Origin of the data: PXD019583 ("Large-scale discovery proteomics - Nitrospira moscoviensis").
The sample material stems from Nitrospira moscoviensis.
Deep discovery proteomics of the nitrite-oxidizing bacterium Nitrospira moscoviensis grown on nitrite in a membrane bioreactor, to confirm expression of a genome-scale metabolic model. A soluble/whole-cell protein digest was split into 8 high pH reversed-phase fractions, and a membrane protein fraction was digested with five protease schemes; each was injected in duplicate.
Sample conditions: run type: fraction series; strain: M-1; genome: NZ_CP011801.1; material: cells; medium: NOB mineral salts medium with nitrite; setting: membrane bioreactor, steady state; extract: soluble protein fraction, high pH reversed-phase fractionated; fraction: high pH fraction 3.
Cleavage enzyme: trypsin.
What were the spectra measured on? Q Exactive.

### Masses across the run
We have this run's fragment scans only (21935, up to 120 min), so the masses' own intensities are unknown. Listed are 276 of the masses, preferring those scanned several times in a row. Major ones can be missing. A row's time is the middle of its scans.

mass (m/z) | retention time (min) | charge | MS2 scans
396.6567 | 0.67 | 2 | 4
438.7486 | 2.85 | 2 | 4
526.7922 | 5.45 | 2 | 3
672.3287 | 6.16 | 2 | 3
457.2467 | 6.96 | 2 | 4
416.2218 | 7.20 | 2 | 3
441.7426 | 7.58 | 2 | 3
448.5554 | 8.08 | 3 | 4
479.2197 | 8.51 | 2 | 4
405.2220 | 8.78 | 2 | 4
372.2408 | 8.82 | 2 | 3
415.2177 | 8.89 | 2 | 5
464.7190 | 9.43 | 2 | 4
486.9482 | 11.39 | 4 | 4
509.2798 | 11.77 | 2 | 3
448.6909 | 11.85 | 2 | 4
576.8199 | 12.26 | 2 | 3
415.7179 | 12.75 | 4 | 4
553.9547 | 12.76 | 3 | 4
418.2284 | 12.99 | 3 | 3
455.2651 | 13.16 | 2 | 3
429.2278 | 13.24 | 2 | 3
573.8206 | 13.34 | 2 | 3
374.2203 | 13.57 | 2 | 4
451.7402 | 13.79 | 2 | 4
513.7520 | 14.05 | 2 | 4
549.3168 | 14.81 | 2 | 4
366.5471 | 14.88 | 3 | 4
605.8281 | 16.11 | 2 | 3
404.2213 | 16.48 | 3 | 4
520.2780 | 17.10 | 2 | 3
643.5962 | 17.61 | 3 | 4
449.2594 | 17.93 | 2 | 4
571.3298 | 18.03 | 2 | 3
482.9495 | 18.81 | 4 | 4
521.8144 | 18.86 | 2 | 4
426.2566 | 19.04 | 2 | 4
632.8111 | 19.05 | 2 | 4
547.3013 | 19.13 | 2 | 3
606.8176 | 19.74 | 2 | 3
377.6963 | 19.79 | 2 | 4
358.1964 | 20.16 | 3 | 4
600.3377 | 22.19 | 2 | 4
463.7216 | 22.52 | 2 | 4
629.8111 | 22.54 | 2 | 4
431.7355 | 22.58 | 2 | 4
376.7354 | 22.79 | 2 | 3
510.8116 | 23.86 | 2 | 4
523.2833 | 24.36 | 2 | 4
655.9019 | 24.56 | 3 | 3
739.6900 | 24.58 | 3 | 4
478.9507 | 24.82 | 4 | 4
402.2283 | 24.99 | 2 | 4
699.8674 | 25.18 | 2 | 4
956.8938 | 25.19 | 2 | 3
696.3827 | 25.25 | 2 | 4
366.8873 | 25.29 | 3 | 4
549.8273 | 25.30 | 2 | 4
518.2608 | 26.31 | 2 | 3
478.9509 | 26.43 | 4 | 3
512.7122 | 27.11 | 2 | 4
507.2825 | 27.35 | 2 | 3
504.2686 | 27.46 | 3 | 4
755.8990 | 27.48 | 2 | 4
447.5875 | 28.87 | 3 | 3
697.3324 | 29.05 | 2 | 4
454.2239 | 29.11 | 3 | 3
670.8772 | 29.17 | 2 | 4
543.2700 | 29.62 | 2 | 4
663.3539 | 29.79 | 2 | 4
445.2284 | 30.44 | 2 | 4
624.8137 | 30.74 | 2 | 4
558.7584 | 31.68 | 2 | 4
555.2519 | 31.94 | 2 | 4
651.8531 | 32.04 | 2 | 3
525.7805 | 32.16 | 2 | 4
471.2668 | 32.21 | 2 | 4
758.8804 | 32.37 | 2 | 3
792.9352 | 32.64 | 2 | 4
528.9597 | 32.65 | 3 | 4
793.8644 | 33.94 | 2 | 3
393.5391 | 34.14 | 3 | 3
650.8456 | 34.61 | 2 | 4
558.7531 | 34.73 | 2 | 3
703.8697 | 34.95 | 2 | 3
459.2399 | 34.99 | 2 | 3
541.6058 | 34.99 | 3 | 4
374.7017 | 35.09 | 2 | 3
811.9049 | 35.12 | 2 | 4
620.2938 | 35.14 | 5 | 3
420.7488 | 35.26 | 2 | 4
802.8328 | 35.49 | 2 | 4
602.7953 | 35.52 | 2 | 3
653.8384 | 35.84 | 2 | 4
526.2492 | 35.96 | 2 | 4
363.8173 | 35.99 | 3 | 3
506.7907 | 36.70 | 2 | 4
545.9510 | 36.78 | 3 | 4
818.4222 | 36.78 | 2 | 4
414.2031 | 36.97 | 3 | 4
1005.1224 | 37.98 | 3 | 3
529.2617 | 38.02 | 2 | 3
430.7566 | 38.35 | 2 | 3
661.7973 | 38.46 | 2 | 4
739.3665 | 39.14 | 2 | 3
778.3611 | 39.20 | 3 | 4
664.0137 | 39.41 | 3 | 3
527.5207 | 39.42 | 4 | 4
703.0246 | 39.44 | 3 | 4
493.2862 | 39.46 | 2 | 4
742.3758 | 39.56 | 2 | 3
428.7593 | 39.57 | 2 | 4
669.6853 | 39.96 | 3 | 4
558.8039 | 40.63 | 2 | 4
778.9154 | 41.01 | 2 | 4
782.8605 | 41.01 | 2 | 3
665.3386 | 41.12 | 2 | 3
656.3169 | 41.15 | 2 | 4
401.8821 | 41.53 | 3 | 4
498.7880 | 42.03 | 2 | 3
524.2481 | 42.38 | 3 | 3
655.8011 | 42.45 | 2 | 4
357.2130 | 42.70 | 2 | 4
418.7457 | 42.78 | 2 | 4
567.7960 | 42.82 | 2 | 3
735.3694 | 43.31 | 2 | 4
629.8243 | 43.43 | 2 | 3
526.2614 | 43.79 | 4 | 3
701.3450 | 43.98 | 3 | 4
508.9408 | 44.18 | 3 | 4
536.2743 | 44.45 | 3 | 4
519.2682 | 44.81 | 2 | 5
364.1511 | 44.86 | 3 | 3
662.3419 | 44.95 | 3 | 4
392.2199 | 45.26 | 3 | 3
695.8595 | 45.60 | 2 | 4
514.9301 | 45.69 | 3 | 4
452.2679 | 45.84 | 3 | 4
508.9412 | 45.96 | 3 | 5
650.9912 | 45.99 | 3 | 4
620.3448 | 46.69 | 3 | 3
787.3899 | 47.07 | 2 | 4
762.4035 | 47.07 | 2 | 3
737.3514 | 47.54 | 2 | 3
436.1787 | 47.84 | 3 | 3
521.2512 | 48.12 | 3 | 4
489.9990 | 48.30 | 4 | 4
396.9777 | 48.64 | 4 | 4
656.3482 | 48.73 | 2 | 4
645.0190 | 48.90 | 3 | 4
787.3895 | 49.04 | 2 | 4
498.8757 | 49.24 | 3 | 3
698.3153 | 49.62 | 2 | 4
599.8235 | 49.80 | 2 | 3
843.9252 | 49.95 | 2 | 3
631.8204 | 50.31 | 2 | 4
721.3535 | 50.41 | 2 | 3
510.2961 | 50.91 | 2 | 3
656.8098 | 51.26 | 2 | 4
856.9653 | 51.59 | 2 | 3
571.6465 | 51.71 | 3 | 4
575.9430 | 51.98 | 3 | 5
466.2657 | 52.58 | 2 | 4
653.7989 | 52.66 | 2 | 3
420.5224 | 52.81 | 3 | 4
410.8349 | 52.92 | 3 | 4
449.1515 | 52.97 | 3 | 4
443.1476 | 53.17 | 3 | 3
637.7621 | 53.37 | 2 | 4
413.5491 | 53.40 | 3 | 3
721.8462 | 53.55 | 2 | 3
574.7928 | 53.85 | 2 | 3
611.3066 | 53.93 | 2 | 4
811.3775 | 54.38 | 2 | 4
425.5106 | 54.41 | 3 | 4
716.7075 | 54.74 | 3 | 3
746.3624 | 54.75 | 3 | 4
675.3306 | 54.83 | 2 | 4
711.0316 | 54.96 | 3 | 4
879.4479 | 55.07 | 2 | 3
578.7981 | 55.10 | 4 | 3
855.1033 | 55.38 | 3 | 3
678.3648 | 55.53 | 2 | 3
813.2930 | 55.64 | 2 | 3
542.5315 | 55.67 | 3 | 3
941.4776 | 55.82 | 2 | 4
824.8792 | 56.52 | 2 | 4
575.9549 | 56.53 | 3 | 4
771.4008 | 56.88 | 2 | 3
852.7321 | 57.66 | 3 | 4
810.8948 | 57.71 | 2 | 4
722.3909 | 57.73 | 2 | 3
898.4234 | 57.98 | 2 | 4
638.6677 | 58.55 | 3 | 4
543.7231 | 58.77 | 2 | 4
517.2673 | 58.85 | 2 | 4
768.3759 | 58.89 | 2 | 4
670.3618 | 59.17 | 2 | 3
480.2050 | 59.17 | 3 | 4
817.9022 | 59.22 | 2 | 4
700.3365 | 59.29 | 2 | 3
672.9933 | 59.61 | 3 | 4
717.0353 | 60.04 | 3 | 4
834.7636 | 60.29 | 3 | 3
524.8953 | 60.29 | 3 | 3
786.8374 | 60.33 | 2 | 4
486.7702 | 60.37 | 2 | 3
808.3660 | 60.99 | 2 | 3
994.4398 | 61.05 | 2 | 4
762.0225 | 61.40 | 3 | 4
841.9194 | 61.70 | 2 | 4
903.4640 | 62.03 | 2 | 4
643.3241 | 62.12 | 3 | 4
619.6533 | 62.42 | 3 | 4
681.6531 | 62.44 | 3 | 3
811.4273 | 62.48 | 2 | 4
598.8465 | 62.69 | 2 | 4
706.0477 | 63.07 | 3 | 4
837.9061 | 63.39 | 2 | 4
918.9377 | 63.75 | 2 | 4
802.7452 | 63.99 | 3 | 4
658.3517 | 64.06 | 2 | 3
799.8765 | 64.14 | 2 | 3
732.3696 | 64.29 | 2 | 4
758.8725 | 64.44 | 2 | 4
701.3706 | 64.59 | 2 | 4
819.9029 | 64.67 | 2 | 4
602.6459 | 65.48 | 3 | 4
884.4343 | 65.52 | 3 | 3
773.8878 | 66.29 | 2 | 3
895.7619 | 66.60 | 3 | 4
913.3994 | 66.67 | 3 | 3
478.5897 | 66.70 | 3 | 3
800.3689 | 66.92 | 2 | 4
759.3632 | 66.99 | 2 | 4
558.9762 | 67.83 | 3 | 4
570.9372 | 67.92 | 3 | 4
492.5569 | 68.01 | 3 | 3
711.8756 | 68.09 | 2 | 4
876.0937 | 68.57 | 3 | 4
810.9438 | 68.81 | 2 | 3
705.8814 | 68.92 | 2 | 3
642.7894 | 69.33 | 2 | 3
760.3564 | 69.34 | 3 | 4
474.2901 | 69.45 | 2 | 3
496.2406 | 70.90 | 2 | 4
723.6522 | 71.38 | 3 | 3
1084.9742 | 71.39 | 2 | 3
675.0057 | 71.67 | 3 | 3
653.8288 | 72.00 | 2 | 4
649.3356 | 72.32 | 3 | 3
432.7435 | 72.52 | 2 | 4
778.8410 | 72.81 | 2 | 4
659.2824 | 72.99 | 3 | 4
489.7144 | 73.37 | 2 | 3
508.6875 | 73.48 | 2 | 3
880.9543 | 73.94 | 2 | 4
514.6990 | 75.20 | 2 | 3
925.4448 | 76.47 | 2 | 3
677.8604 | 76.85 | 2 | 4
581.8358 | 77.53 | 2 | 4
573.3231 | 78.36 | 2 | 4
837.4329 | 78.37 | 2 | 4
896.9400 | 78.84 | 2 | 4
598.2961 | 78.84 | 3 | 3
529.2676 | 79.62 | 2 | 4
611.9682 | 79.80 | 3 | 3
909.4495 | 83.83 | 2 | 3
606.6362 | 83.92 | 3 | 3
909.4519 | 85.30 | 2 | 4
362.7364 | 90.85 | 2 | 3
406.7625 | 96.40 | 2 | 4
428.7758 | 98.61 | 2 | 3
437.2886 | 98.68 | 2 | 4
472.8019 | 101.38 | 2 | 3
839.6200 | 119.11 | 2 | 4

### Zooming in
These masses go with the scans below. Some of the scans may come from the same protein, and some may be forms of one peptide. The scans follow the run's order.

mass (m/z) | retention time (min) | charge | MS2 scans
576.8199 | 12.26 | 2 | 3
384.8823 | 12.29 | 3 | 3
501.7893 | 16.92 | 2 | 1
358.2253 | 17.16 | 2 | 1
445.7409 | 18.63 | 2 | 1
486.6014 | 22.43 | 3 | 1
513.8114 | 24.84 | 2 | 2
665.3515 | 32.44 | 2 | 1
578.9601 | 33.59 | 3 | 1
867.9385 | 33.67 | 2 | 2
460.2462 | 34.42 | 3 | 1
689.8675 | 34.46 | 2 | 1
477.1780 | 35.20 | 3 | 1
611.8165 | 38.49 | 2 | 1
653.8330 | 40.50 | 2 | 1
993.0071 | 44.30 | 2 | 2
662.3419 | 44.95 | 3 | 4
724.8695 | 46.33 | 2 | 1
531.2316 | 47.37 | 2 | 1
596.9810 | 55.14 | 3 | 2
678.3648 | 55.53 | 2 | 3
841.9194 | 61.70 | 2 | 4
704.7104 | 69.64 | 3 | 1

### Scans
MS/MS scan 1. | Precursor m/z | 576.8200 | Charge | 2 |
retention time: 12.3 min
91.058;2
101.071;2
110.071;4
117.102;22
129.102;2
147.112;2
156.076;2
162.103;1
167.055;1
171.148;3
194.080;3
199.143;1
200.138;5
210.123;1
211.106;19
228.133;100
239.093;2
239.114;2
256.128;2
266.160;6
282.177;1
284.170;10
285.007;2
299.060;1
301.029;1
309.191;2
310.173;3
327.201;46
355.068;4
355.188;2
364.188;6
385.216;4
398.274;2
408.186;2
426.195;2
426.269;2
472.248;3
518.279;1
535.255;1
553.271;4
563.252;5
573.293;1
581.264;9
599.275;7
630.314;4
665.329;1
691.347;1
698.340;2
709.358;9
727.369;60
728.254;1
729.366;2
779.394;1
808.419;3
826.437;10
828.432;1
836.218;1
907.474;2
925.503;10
Best hit: VQVVPGTSTHK
Confidence: near certain, 99%
Peak labels: 101.071 -> immonium Q | 110.071 -> immonium H | 129.102 -> y1-H2O | 147.112 -> y1 | 171.148 -> internal VV-CO | 199.143 -> internal VV | 200.138 -> a2 | 210.123 -> b2-H2O | 211.106 -> b2-NH3 | 228.133 -> b2 | 239.114 -> internal TH | 256.128 -> internal PGT | 266.160 -> y2-H2O | 284.170 -> y2 | 309.191 -> b3-H2O | 310.173 -> b3-NH3 | 327.201 -> b3 | 364.188 -> y7++ | 385.216 -> y3 | 398.274 -> a4 | 426.269 -> b4 | 472.248 -> y4 | 518.279 -> y10-H2O++ | 573.293 -> y5 | 581.264 -> internal PGTSTH | 630.314 -> y6 | 709.358 -> y7-H2O | 727.369 -> y7 | 826.437 -> y8 | 925.503 -> y9

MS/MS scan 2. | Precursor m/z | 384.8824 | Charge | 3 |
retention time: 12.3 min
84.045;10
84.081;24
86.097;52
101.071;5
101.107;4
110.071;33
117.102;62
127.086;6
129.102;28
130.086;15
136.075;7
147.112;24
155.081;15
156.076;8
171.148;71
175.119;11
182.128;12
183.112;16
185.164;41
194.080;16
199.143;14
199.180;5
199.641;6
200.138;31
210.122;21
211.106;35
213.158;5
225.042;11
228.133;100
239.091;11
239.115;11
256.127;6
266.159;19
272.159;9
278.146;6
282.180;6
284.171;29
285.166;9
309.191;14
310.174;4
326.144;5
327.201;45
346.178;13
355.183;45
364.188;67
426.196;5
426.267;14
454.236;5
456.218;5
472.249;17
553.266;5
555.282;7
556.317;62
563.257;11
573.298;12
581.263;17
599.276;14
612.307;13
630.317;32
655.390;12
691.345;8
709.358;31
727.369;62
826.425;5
The same neutral mass as scan 1, in a different charge state and at about the same time. Recurring here: that scan's b4, y1, y2, y4, y5, y6, y7 and y7++.
Best hit: VQVVPGTSTHK
Confidence: near certain, 99%
Peak labels: 84.045 -> immonium Q-NH3 | 84.081 -> immonium K-NH3 | 101.071 -> immonium Q | 101.107 -> immonium K | 110.071 -> immonium H | 127.086 -> internal PG-CO | 129.102 -> y1-H2O | 130.086 -> y1-NH3 | 147.112 -> y1 | 155.081 -> internal PG | 171.148 -> internal VV-CO | 199.143 -> internal VV | 200.138 -> a2 | 210.122 -> b2-H2O | 211.106 -> b2-NH3 | 228.133 -> b2 | 239.115 -> internal TH | 256.127 -> internal PGT | 266.159 -> y2-H2O | 278.146 -> y5-H2O++ | 284.171 -> y2 | 309.191 -> b3-H2O | 310.174 -> b3-NH3 | 326.144 -> internal STH | 327.201 -> b3 | 355.183 -> y7-H2O++ | 364.188 -> y7++ | 426.267 -> b4 | 454.236 -> y4-H2O | 472.249 -> y4 | 555.282 -> y5-H2O | 573.298 -> y5 | 581.263 -> internal PGTSTH | 612.307 -> y6-H2O | 630.317 -> y6 | 709.358 -> y7-H2O | 727.369 -> y7

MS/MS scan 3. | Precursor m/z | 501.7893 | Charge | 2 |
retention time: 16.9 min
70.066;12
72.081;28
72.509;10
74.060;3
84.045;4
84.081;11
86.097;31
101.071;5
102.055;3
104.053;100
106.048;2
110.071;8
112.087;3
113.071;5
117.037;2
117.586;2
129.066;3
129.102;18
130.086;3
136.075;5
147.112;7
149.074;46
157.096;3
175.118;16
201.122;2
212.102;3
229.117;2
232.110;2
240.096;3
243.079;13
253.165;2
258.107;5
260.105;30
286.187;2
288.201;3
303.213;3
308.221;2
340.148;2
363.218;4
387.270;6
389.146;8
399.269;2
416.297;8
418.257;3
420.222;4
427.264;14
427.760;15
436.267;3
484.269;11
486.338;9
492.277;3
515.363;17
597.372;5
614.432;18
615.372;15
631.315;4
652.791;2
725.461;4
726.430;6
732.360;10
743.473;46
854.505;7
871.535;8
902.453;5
Best hit: MQEVVLRK
Confidence: near certain, 99%
Peak labels: 72.081 -> immonium V | 84.045 -> immonium E-H2O | 84.081 -> immonium K-NH3 | 86.097 -> immonium L/I | 101.071 -> immonium Q | 102.055 -> immonium E | 104.053 -> immonium M | 112.087 -> immonium R-NH3 | 129.102 -> y1-H2O | 130.086 -> y1-NH3 | 147.112 -> y1 | 201.122 -> internal EV-CO | 229.117 -> internal EV | 232.110 -> a2 | 240.096 -> internal QE-H2O | 243.079 -> b2-NH3 | 258.107 -> internal QE | 260.105 -> b2 | 286.187 -> y2-NH3 | 303.213 -> y2 | 389.146 -> b3 | 399.269 -> y3-NH3 | 416.297 -> y3 | 420.222 -> b7-NH3++ | 427.264 -> y7-H2O++ | 427.760 -> y7-NH3++ | 436.267 -> y7++ | 515.363 -> y4 | 614.432 -> y5 | 725.461 -> y6-H2O | 743.473 -> y6 | 854.505 -> y7-NH3 | 871.535 -> y7

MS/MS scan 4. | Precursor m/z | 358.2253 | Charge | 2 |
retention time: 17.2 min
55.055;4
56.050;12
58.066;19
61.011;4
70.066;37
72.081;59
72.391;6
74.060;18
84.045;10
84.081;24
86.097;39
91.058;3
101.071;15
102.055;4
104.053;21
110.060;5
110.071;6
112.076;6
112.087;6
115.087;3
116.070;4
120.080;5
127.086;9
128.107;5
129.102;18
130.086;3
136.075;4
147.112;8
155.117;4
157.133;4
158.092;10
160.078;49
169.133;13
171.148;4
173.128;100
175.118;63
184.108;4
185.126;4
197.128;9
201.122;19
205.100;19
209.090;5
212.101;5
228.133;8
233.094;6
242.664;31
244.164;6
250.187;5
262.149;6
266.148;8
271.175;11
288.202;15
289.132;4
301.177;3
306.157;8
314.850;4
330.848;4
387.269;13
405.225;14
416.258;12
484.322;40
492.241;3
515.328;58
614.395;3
Best hit: TVVVAAR
Confidence: very likely, 90%
Peak labels: 72.081 -> immonium V | 74.060 -> a1 | 112.087 -> immonium R-NH3 | 158.092 -> y1-NH3 | 173.128 -> a2 | 175.118 -> y1 | 201.122 -> b2 | 416.258 -> y4 | 515.328 -> y5 | 614.395 -> y6

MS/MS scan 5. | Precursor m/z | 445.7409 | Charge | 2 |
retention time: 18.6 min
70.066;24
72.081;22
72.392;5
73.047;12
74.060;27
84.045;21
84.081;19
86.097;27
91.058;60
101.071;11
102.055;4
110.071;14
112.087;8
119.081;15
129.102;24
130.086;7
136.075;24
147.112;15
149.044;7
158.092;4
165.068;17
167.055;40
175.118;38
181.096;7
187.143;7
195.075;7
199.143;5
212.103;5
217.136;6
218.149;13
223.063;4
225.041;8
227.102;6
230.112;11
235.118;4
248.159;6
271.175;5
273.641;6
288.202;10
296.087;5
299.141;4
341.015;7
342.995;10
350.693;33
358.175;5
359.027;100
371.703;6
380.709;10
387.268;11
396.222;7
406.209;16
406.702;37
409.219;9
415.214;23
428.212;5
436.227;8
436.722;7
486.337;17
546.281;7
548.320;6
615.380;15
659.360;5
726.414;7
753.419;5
Best hit: M(ox)QEVVLR
Confidence: near certain, 99%
Peak labels: 72.081 -> immonium V | 84.045 -> immonium E-H2O | 86.097 -> immonium L/I | 101.071 -> immonium Q | 102.055 -> immonium E | 112.087 -> immonium R-NH3 | 158.092 -> y1-NH3 | 175.118 -> y1 | 212.103 -> b2-CH4SO | 271.175 -> y2-NH3 | 288.202 -> y2 | 387.268 -> y3 | 486.337 -> y4 | 615.380 -> y5 | 726.414 -> y6-NH3

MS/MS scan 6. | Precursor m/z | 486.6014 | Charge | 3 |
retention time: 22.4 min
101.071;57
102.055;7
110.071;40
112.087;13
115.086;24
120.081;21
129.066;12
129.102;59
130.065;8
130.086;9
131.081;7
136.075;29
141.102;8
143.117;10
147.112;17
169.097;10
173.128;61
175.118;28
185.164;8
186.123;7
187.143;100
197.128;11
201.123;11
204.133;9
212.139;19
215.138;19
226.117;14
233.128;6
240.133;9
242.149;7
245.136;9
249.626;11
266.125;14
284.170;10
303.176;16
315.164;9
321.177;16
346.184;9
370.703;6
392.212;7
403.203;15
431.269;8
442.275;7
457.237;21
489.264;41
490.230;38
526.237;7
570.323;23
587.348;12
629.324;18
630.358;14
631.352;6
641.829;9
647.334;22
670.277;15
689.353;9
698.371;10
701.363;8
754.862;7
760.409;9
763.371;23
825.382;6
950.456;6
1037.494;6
Best hit: KQAEIQLGTPASSK
Confidence: near certain, 99%
Peak labels: 101.071 -> immonium Q | 102.055 -> immonium E | 120.081 -> b2-H2O++ | 129.102 -> y1-H2O | 130.086 -> y1-NH3 | 147.112 -> y1 | 240.133 -> b2-NH3 | 245.136 -> y5++ | 315.164 -> y7-H2O++ | 321.177 -> y3 | 392.212 -> y4 | 457.237 -> b4 | 489.264 -> y5 | 570.323 -> b5 | 629.324 -> y7-H2O | 647.334 -> y7 | 698.371 -> b6 | 760.409 -> y8

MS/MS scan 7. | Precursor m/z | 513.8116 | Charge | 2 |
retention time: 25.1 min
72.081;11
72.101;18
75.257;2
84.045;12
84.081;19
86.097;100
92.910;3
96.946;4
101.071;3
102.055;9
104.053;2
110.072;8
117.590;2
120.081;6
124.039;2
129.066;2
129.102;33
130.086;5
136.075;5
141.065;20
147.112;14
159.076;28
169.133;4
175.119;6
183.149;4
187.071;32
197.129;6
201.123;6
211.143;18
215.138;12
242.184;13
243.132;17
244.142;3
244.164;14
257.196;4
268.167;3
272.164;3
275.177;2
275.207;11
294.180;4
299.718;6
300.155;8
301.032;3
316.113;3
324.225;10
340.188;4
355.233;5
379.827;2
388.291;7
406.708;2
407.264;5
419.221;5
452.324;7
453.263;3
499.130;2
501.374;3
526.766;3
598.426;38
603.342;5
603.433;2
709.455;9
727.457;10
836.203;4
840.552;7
Best hit: GEIEPLLKK
Confidence: near certain, 99%
Peak labels: 84.045 -> immonium E-H2O | 84.081 -> immonium K-NH3 | 86.097 -> immonium L/I | 102.055 -> immonium E | 129.102 -> y1-H2O | 130.086 -> y1-NH3 | 147.112 -> y1 | 159.076 -> a2 | 183.149 -> internal PL-CO | 187.071 -> b2 | 211.143 -> internal PL | 215.138 -> internal EI-CO | 242.184 -> internal LK | 243.132 -> internal EI | 257.196 -> y2-H2O | 275.207 -> y2 | 299.718 -> y5++ | 300.155 -> b3 | 324.225 -> internal PLL | 340.188 -> internal IEP | 355.233 -> y6-H2O++ | 388.291 -> y3 | 452.324 -> internal PLLK | 501.374 -> y4 | 598.426 -> y5 | 709.455 -> y6-H2O | 840.552 -> y7

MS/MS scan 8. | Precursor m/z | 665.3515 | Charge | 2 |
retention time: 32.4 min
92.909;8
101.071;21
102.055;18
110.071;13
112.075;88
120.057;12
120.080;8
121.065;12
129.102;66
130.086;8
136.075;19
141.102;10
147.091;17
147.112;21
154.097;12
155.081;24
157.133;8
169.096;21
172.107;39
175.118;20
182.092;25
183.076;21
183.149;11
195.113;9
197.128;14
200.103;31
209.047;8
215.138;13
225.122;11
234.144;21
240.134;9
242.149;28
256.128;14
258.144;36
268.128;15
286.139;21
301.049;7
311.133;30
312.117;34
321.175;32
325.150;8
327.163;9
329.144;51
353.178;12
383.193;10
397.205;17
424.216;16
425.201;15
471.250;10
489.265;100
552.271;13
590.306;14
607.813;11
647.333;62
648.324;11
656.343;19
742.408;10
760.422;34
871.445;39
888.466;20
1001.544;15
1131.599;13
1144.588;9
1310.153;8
Against scan 6, this peptide measures about 128.09 Da lighter. The peaks in common include that scan's y1, y3, y5, y7 and y8. Shifted by that mass: scan 6's b4 to 329.144 (b3 here).
Best hit: QAEIQLGTPASSK
Confidence: near certain, 99%
Peak labels: 101.071 -> a1 | 102.055 -> immonium E | 129.102 -> y1-H2O | 130.086 -> y1-NH3 | 141.102 -> internal PA-CO | 147.112 -> y1 | 169.096 -> internal PA | 172.107 -> a2 | 182.092 -> b2-H2O | 183.076 -> b2-NH3 | 200.103 -> b2 | 234.144 -> y2 | 242.149 -> internal IQ | 256.128 -> internal GTP | 311.133 -> b3-H2O | 312.117 -> b3-NH3 | 321.175 -> y3 | 327.163 -> internal GTPA | 329.144 -> b3 | 424.216 -> b4-H2O | 425.201 -> b4-NH3 | 471.250 -> y5-H2O | 489.265 -> y5 | 552.271 -> b5-H2O | 590.306 -> y6 | 647.333 -> y7 | 656.343 -> precursor-H2O++ | 742.408 -> y8-H2O | 760.422 -> y8 | 871.445 -> y9-NH3 | 888.466 -> y9

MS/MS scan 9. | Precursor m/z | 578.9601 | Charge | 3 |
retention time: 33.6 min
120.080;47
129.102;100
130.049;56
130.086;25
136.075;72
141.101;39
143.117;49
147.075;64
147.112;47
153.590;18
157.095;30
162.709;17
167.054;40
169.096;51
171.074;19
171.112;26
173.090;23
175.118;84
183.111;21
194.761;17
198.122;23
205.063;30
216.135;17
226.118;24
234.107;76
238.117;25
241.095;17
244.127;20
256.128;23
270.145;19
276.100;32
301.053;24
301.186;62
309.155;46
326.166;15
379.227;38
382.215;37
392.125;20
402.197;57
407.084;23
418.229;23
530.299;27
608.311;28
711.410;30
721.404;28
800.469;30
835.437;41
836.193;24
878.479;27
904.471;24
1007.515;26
Best hit: RPQPEINATPASAPASQ
Confidence: near certain, 99%
Peak labels: 130.049 -> y1-NH3 | 147.075 -> y1 | 234.107 -> y2 | 238.117 -> internal PAS-H2O | 256.128 -> internal PAS | 270.145 -> internal ATP | 382.215 -> b3 | 402.197 -> y4 | 418.229 -> b7++ | 608.311 -> b5 | 721.404 -> b6 | 835.437 -> b7 | 1007.515 -> b9

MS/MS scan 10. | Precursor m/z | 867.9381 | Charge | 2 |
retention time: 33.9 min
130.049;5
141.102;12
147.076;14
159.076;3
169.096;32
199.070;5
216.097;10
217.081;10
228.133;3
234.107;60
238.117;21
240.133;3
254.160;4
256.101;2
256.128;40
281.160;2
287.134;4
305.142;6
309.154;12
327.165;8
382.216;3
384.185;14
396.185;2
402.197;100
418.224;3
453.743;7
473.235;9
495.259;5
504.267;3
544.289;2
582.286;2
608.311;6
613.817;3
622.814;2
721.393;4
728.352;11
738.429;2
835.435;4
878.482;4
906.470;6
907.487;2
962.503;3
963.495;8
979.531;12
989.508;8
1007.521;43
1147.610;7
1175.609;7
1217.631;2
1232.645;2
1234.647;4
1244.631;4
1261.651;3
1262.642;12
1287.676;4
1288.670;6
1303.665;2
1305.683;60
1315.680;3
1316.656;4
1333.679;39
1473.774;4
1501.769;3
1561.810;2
Same neutral mass as scan 9, at another charge and at about the same time. The peaks in common include scan 9's b3, b5, b6, b7, b9, y1, y2 and y4.
Best hit: RPQPEINATPASAPASQ
Confidence: near certain, 99%
Peak labels: 130.049 -> y1-NH3 | 141.102 -> internal PA-CO | 147.076 -> y1 | 159.076 -> internal AS | 169.096 -> internal PA | 216.097 -> y2-H2O | 217.081 -> y2-NH3 | 228.133 -> internal IN | 234.107 -> y2 | 238.117 -> internal PAS-H2O | 240.133 -> internal APA | 254.160 -> b2 | 256.128 -> internal PAS | 287.134 -> y3-H2O | 305.142 -> y3 | 327.165 -> internal PASA | 382.216 -> b3 | 384.185 -> y4-H2O | 402.197 -> y4 | 453.743 -> b8++ | 473.235 -> y5 | 495.259 -> b9-H2O++ | 504.267 -> b9++ | 608.311 -> b5 | 622.814 -> b12-H2O++ | 721.393 -> b6 | 728.352 -> y8 | 835.435 -> b7 | 878.482 -> a8 | 906.470 -> b8 | 979.531 -> a9 | 989.508 -> b9-H2O | 1007.521 -> b9 | 1147.610 -> a11 | 1175.609 -> b11 | 1234.647 -> a12 | 1244.631 -> b12-H2O | 1262.642 -> b12 | 1305.683 -> a13 | 1315.680 -> b13-H2O | 1316.656 -> b13-NH3 | 1333.679 -> b13 | 1473.774 -> a15 | 1501.769 -> b15

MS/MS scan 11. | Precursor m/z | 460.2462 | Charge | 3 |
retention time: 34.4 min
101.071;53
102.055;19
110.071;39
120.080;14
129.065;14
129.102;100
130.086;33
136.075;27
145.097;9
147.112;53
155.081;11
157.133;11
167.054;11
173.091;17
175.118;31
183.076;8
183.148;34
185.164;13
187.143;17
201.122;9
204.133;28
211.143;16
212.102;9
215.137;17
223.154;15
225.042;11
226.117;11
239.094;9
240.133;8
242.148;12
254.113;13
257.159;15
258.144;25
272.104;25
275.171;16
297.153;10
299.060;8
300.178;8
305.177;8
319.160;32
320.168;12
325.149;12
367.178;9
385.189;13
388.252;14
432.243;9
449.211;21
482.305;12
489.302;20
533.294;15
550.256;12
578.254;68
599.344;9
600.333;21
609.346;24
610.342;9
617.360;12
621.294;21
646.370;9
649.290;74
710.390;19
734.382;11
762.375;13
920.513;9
Best hit: RYEEALQTLQK
Confidence: near certain, 99%
Peak labels: 101.071 -> immonium Q | 102.055 -> immonium E | 129.102 -> y1-H2O | 130.086 -> y1-NH3 | 136.075 -> immonium Y | 147.112 -> y1 | 257.159 -> y2-H2O | 258.144 -> y2-NH3 | 275.171 -> y2 | 300.178 -> y5-H2O++ | 320.168 -> b2 | 325.149 -> b5++ | 388.252 -> y3 | 449.211 -> b3 | 489.302 -> y4 | 550.256 -> a4 | 578.254 -> b4 | 599.344 -> y5-H2O | 600.333 -> y5-NH3 | 617.360 -> y5 | 621.294 -> a5 | 649.290 -> b5 | 734.382 -> a6 | 762.375 -> b6

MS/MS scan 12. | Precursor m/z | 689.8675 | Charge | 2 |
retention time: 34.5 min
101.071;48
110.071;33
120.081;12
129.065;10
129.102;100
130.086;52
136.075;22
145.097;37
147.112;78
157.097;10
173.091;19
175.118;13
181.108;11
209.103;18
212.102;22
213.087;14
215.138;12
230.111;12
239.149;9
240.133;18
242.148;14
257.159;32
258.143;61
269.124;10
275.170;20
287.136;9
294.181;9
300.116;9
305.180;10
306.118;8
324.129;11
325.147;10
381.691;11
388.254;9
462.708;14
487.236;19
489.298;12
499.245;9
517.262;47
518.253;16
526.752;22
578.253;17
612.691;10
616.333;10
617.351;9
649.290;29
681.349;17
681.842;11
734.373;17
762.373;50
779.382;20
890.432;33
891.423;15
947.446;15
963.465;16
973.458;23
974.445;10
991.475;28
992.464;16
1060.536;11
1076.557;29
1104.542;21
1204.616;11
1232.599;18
The same neutral mass as scan 11, at another charge and at about the same time. Recurring here: scan 11's b5, b5++, b6, y1, y2, y3, y4 and y5.
Best hit: RYEEALQTLQK
Confidence: near certain, 99%
Peak labels: 101.071 -> immonium Q | 129.102 -> y1-H2O | 130.086 -> y1-NH3 | 136.075 -> immonium Y | 147.112 -> y1 | 257.159 -> y2-H2O | 258.143 -> y2-NH3 | 275.170 -> y2 | 325.147 -> b5++ | 381.691 -> b6++ | 388.254 -> y3 | 487.236 -> b8-H2O++ | 489.298 -> y4 | 578.253 -> b4 | 617.351 -> y5 | 649.290 -> b5 | 681.349 -> precursor-NH3++ | 762.373 -> b6 | 890.432 -> b7 | 973.458 -> b8-H2O | 974.445 -> b8-NH3 | 991.475 -> b8 | 1204.616 -> y10-H2O

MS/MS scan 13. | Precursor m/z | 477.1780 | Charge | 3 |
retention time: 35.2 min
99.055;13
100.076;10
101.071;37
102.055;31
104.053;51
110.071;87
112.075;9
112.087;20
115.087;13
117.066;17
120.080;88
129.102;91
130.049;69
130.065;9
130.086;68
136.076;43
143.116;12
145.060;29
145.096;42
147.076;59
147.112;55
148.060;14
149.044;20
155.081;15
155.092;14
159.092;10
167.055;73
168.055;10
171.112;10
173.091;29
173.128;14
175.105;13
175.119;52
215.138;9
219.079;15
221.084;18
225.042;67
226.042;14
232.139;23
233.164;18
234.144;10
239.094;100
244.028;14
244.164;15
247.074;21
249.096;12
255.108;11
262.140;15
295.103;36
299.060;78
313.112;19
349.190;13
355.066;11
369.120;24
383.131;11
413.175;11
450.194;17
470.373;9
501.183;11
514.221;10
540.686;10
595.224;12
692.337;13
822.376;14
Best hit: not identified

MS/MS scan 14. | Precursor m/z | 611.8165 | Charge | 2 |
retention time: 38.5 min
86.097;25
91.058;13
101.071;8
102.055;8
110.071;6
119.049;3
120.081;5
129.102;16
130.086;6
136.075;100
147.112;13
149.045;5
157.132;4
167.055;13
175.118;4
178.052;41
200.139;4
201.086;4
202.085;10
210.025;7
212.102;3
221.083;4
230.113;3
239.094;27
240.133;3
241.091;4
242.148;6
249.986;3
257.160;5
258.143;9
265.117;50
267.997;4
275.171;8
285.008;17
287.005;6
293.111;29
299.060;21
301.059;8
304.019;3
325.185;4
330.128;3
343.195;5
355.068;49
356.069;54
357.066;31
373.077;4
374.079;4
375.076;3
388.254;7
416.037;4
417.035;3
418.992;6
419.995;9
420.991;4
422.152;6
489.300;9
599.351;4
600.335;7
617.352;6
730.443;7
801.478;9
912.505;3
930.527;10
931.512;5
Relative to scan 11, the neutral mass is about 156.10 Da lighter. Shared peaks include that scan's y1, y2, y3, y4 and y5. Shifted by that mass: that scan's b3 to 293.111 (b2 here), b4 to 422.152 (b3 here).
Best hit: YEEALQTLQK
Confidence: near certain, 99%
Peak labels: 86.097 -> immonium L/I | 101.071 -> immonium Q | 102.055 -> immonium E | 129.102 -> y1-H2O | 130.086 -> y1-NH3 | 136.075 -> immonium Y | 147.112 -> y1 | 201.086 -> internal EA | 212.102 -> internal QT-H2O | 230.113 -> internal QT | 242.148 -> internal LQ | 257.160 -> y2-H2O | 258.143 -> y2-NH3 | 265.117 -> a2 | 275.171 -> y2 | 293.111 -> b2 | 325.185 -> internal LQT-H2O | 330.128 -> internal EEA | 343.195 -> internal LQT | 388.254 -> y3 | 422.152 -> b3 | 489.300 -> y4 | 599.351 -> y5-H2O | 600.335 -> y5-NH3 | 617.352 -> y5 | 730.443 -> y6 | 801.478 -> y7 | 912.505 -> y8-H2O | 930.527 -> y8

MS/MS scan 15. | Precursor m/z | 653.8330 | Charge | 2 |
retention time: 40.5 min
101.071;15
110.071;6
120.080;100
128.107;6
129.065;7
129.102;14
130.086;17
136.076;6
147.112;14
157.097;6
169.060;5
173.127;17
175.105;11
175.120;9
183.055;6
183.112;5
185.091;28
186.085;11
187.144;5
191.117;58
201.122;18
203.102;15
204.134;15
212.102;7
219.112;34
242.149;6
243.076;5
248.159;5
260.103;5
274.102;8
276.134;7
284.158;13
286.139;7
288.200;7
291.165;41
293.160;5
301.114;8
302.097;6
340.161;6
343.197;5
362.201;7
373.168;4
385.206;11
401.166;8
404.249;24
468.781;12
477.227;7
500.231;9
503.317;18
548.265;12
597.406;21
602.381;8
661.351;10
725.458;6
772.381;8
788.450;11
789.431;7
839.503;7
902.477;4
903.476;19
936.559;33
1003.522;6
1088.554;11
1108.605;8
Best hit: FAGQDGEVVISGK
Confidence: near certain, 99%
Peak labels: 101.071 -> immonium Q | 120.080 -> immonium F | 129.065 -> internal AG | 129.102 -> y1-H2O | 130.086 -> y1-NH3 | 147.112 -> y1 | 173.127 -> internal IS-CO | 183.112 -> internal IS-H2O | 186.085 -> internal GQ | 191.117 -> a2 | 201.122 -> internal IS | 204.134 -> y2 | 219.112 -> b2 | 276.134 -> b3 | 286.139 -> internal GEV | 291.165 -> y3 | 301.114 -> internal GQD | 302.097 -> internal DGE | 385.206 -> internal GEVV | 401.166 -> internal DGEV | 404.249 -> y4 | 503.317 -> y5 | 602.381 -> y6 | 788.450 -> y8 | 903.476 -> y9 | 1088.554 -> y11

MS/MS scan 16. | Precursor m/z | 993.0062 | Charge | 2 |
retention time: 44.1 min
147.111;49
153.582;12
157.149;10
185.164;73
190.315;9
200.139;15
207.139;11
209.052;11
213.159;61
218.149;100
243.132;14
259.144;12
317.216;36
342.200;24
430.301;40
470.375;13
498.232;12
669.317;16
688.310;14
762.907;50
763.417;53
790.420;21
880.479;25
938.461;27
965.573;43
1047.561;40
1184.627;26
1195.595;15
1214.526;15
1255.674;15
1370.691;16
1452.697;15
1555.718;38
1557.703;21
Best hit: VLESSVDAHGTVGSTDIVAK
Confidence: near certain, 99%
Peak labels: 147.111 -> y1 | 185.164 -> a2 | 200.139 -> y2-H2O | 213.159 -> b2 | 218.149 -> y2 | 243.132 -> internal LE | 317.216 -> y3 | 342.200 -> b3 | 430.301 -> y4 | 790.420 -> y8 | 938.461 -> b9 | 1047.561 -> y11 | 1184.627 -> y12 | 1195.595 -> b12 | 1255.674 -> y13 | 1370.691 -> y14 | 1555.718 -> b16

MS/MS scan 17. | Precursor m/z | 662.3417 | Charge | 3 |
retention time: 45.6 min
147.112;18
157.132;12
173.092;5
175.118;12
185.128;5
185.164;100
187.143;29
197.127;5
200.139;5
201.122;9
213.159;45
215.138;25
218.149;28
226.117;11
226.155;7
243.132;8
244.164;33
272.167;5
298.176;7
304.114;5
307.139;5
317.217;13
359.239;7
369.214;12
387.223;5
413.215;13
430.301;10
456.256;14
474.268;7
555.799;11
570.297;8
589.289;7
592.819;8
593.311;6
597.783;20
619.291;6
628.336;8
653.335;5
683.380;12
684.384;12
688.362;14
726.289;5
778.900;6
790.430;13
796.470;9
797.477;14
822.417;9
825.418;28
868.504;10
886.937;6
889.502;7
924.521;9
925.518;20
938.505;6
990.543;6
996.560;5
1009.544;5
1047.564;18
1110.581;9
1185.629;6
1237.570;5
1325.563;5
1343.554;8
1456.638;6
Same neutral mass as scan 16, in a different charge state, but 2 min later. The peaks in common include scan 16's b2, y1, y2, y3, y4, y8 and y11.
Best hit: VLESSVDAHGTVGSTDIVAK
Confidence: near certain, 99%
Peak labels: 147.112 -> y1 | 185.164 -> a2 | 200.139 -> y2-H2O | 201.122 -> y2-NH3 | 213.159 -> b2 | 218.149 -> y2 | 304.114 -> internal ESS | 317.217 -> y3 | 430.301 -> y4 | 589.289 -> b12-H2O++ | 592.819 -> y12++ | 628.336 -> y13++ | 778.900 -> y16++ | 790.430 -> y8 | 822.417 -> y17++ | 886.937 -> y18++ | 889.502 -> y9 | 990.543 -> y10 | 1047.564 -> y11
Probably co-isolated: GDGPAGAILNPSPR (2+), giving 175.118 -> y1 | 456.256 -> y4 | 570.297 -> y5 | 683.380 -> y6 | 796.470 -> y7 | 924.521 -> y9

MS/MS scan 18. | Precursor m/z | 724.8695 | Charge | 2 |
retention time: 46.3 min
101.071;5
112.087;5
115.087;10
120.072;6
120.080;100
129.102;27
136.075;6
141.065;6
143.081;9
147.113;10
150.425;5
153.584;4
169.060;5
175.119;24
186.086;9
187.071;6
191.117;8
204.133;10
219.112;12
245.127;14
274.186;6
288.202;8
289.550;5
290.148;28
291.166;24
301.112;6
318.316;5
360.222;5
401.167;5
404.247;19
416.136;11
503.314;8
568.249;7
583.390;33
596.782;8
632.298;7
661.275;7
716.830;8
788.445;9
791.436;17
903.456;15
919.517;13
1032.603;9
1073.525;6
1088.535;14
Relative to scan 15, the neutral mass is about 142.07 Da heavier. Recurring here: that scan's y1, y2, y3, y4, y5, y8 and y11.
Best hit: AAFAGQDGEVVISGK
Confidence: near certain, 99%
Peak labels: 101.071 -> immonium Q | 115.087 -> a2 | 120.080 -> immonium F | 129.102 -> y1-H2O | 143.081 -> b2 | 147.113 -> y1 | 169.060 -> internal GE-H2O | 186.086 -> internal GQ | 187.071 -> internal GE | 191.117 -> internal AF-CO | 204.133 -> y2 | 219.112 -> internal AF | 290.148 -> b3 | 291.166 -> y3 | 301.112 -> internal GQD | 401.167 -> internal DGEV | 404.247 -> y4 | 503.314 -> y5 | 788.445 -> y8 | 1088.535 -> y11

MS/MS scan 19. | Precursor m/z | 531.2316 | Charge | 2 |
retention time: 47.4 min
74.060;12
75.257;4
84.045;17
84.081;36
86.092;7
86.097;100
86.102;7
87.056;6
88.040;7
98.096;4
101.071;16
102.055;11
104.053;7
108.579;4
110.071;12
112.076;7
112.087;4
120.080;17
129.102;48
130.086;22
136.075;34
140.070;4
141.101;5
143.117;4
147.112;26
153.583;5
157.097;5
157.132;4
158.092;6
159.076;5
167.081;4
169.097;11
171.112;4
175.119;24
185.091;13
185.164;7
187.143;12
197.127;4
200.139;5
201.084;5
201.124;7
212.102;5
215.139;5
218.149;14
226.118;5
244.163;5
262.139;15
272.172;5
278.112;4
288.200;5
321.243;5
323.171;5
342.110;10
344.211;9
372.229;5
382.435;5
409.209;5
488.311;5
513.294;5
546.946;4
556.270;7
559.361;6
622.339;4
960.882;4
Best hit: ETM(ox)QFFDK
Confidence: near certain, 99%
Peak labels: 74.060 -> immonium T | 84.045 -> immonium E-H2O | 84.081 -> immonium K-NH3 | 88.040 -> immonium D | 101.071 -> immonium Q | 102.055 -> a1 | 104.053 -> immonium M | 120.080 -> immonium F | 129.102 -> y1-H2O | 130.086 -> y1-NH3 | 147.112 -> y1 | 262.139 -> y2 | 409.209 -> y3 | 556.270 -> y4

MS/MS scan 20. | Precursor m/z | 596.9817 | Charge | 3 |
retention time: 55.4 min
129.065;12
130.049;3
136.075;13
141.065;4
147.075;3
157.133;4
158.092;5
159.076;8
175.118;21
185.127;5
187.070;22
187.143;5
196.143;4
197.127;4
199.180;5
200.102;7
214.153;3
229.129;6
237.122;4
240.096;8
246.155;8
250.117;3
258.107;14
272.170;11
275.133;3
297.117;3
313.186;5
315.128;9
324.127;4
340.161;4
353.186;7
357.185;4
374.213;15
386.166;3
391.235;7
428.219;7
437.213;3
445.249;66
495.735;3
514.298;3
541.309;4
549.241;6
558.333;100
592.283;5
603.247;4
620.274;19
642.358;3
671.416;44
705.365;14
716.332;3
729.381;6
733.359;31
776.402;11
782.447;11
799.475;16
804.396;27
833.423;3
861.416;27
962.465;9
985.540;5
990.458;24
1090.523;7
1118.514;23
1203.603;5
Best hit: NYRDAIAGEQIIAQAR
Confidence: near certain, 99%
Peak labels: 129.065 -> internal AG | 136.075 -> immonium Y | 157.133 -> internal AI-CO | 158.092 -> y1-NH3 | 159.076 -> internal DA-CO | 175.118 -> y1 | 185.127 -> internal AI | 187.070 -> internal DA | 200.102 -> internal AQ | 229.129 -> y2-NH3 | 240.096 -> internal EQ-H2O | 246.155 -> y2 | 250.117 -> a2 | 258.107 -> internal EQ | 297.117 -> internal GEQ-H2O | 313.186 -> internal IAQ | 315.128 -> internal GEQ | 357.185 -> y3-NH3 | 374.213 -> y3 | 386.166 -> internal AGEQ | 428.219 -> y4-NH3 | 445.249 -> y4 | 495.735 -> b9++ | 541.309 -> y5-NH3 | 549.241 -> b4 | 558.333 -> y5 | 592.283 -> a5 | 603.247 -> b5-NH3 | 620.274 -> b5 | 671.416 -> y6 | 705.365 -> a6 | 716.332 -> b6-NH3 | 733.359 -> b6 | 776.402 -> a7 | 782.447 -> y7-NH3 | 799.475 -> y7 | 804.396 -> b7 | 833.423 -> a8 | 861.416 -> b8 | 962.465 -> a9 | 985.540 -> y9 | 990.458 -> b9 | 1090.523 -> a10 | 1118.514 -> b10

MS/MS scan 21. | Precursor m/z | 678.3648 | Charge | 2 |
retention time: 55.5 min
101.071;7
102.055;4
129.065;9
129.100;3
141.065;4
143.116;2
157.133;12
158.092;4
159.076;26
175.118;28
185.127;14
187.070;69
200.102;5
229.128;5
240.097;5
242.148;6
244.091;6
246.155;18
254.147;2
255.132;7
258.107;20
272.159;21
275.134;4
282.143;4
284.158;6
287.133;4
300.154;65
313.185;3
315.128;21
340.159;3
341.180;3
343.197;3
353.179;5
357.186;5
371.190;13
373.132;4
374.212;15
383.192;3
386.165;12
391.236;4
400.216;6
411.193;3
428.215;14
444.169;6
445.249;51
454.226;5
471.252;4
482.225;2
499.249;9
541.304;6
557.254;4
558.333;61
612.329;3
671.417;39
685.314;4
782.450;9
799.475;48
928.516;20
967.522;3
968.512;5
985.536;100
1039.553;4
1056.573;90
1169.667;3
Against scan 20, this peptide measures about 433.21 Da lighter. Recurring here: scan 20's y1, y2, y3, y4, y5, y6, y7 and y9. Shifted by that mass: scan 20's b5 to 187.070 (b2 here), b6 to 300.154 (b3 here), b7 to 371.190 (b4 here), b8 to 428.215 (b5 here), b9 to 557.254 (b6 here).
Best hit: DAIAGEQIIAQAR
Confidence: near certain, 99%
Peak labels: 101.071 -> immonium Q | 102.055 -> immonium E | 129.065 -> internal AG | 157.133 -> internal AI-CO | 158.092 -> y1-NH3 | 159.076 -> a2 | 175.118 -> y1 | 185.127 -> internal AI | 187.070 -> b2 | 200.102 -> internal AQ | 229.128 -> y2-NH3 | 240.097 -> internal EQ-H2O | 242.148 -> internal QI | 246.155 -> y2 | 258.107 -> internal EQ | 272.159 -> a3 | 282.143 -> b3-H2O | 300.154 -> b3 | 313.185 -> internal IAQ | 315.128 -> internal GEQ | 343.197 -> a4 | 353.179 -> b4-H2O | 357.186 -> y3-NH3 | 371.190 -> b4 | 374.212 -> y3 | 386.165 -> internal AGEQ | 400.216 -> a5 | 428.215 -> b5 | 445.249 -> y4 | 541.304 -> y5-NH3 | 557.254 -> b6 | 558.333 -> y5 | 671.417 -> y6 | 685.314 -> b7 | 782.450 -> y7-NH3 | 799.475 -> y7 | 928.516 -> y8 | 967.522 -> y9-H2O | 968.512 -> y9-NH3 | 985.536 -> y9 | 1039.553 -> y10-NH3 | 1056.573 -> y10 | 1169.667 -> y11

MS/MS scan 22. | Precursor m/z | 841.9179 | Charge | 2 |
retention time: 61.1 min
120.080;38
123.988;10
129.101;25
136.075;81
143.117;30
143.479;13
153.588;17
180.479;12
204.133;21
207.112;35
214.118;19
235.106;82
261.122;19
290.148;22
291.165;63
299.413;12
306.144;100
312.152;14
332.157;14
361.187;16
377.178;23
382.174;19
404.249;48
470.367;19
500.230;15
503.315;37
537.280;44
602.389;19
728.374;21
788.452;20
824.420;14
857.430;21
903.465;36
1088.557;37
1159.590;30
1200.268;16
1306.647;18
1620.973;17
Against scan 18, this peptide measures about 234.10 Da heavier. The peaks in common include that scan's y2, y3, y4, y5, y8 and y11. Shifted by that mass: scan 18's b2 to 377.178 (b4 here).
Best hit: YAAAFAGQDGEVVISGK
Confidence: near certain, 99%
Peak labels: 120.080 -> immonium F | 129.101 -> y1-H2O | 136.075 -> immonium Y | 204.133 -> y2 | 207.112 -> a2 | 214.118 -> internal AAA | 235.106 -> b2 | 290.148 -> internal AAF | 291.165 -> y3 | 306.144 -> b3 | 361.187 -> internal AAAF | 377.178 -> b4 | 404.249 -> y4 | 503.315 -> y5 | 602.389 -> y6 | 788.452 -> y8 | 903.465 -> y9 | 1088.557 -> y11 | 1159.590 -> y12 | 1306.647 -> y13

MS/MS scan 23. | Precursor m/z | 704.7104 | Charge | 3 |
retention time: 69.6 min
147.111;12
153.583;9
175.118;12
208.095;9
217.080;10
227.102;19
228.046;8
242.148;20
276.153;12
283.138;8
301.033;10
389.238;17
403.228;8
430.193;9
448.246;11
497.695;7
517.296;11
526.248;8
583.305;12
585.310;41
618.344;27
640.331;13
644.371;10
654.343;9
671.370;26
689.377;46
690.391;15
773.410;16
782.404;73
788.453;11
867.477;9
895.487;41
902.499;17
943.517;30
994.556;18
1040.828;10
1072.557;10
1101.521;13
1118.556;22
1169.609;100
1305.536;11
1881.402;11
Best hit: KPELDAQLVSENVATQLEK
Confidence: near certain, 99%
Peak labels: 147.111 -> y1 | 217.080 -> internal SE | 227.102 -> internal PE | 242.148 -> internal QL | 276.153 -> y2 | 389.238 -> y3 | 430.193 -> internal VSEN | 448.246 -> b8++ | 517.296 -> y4 | 526.248 -> internal PELDA | 583.305 -> b5 | 618.344 -> y5 | 654.343 -> b6 | 671.370 -> y6-H2O | 689.377 -> y6 | 782.404 -> b7 | 788.453 -> y7 | 895.487 -> b8 | 902.499 -> y8 | 994.556 -> b9 | 1101.521 -> y10-NH3 | 1118.556 -> y10

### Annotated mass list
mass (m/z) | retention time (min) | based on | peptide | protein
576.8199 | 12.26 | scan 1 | VQVVPGTSTHK | Uncharacterized protein (A0A0K2GGW2)
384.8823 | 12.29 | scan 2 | VQVVPGTSTHK | Uncharacterized protein (A0A0K2GGW2)
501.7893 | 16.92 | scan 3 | MQEVVLRK | Uncharacterized protein (A0A0K2GGW2)
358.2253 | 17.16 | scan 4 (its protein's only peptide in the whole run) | TVVVAAR | Putative Mannose-1-phosphate guanylyltransferase (GDP) (A0A0K2GEL9) (rests on one peptide)
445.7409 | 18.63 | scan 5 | M(ox)QEVVLR | Uncharacterized protein (A0A0K2GGW2)
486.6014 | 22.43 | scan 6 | KQAEIQLGTPASSK | Lipoprotein SmpA/OmlA domain-containing protein (A0A0K2GJA1)
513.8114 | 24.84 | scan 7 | GEIEPLLKK | grxD
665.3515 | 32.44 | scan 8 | QAEIQLGTPASSK | Lipoprotein SmpA/OmlA domain-containing protein (A0A0K2GJA1)
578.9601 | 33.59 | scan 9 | RPQPEINATPASAPASQ | Lipoprotein SmpA/OmlA domain-containing protein (A0A0K2GJA1)
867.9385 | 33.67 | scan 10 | RPQPEINATPASAPASQ | Lipoprotein SmpA/OmlA domain-containing protein (A0A0K2GJA1)
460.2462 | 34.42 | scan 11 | RYEEALQTLQK | Uncharacterized protein (A0A0K2G8Y3)
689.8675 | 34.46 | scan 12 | RYEEALQTLQK | Uncharacterized protein (A0A0K2G8Y3)
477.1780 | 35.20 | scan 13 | unlabelled | -
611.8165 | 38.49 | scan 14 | YEEALQTLQK | Uncharacterized protein (A0A0K2G8Y3)
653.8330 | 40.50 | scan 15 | FAGQDGEVVISGK | Lipoprotein (A0A0K2GAH5)
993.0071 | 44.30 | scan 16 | VLESSVDAHGTVGSTDIVAK | Lipoprotein (A0A0K2GAH5)
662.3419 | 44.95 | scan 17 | VLESSVDAHGTVGSTDIVAK | Lipoprotein (A0A0K2GAH5)
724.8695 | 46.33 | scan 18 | AAFAGQDGEVVISGK | Lipoprotein (A0A0K2GAH5)
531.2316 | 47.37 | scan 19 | ETM(ox)QFFDK | grxD
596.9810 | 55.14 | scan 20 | NYRDAIAGEQIIAQAR | Uncharacterized protein (A0A0K2GGW2)
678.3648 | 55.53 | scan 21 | DAIAGEQIIAQAR | Uncharacterized protein (A0A0K2GGW2)
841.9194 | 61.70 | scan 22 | YAAAFAGQDGEVVISGK | Lipoprotein (A0A0K2GAH5)
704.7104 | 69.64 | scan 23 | KPELDAQLVSENVATQLEK | rpsC

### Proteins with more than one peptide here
- Scans 1, 2, 3, 5, 20 and 21: 5 peptides of Uncharacterized protein (NITMOv2_3785, A0A0K2GGW2). These scans cover residues 30-45 and 50-68 of its 90 residues.
- Scans 6, 8, 9 and 10: 3 peptides of Lipoprotein SmpA/OmlA domain-containing protein (NITMOv2_4555, A0A0K2GJA1). These scans cover residues 43-56 and 149-165 of its 165 residues.
- Scans 7 and 19: 2 peptides of Glutaredoxin (grxD, A0A0K2GHQ0). These scans cover residues 36-43 and 95-103 of its 107 residues.
- Scans 11, 12 and 14: 2 peptides of Uncharacterized protein (NITMOv2_0971, A0A0K2G8Y3). These scans cover residues 169-179 of its 465 residues.
- Scans 15, 16, 17, 18 and 22: 4 peptides of Lipoprotein (NITMOv2_1176, A0A0K2GAH5). These scans cover residues 106-142 of its 207 residues.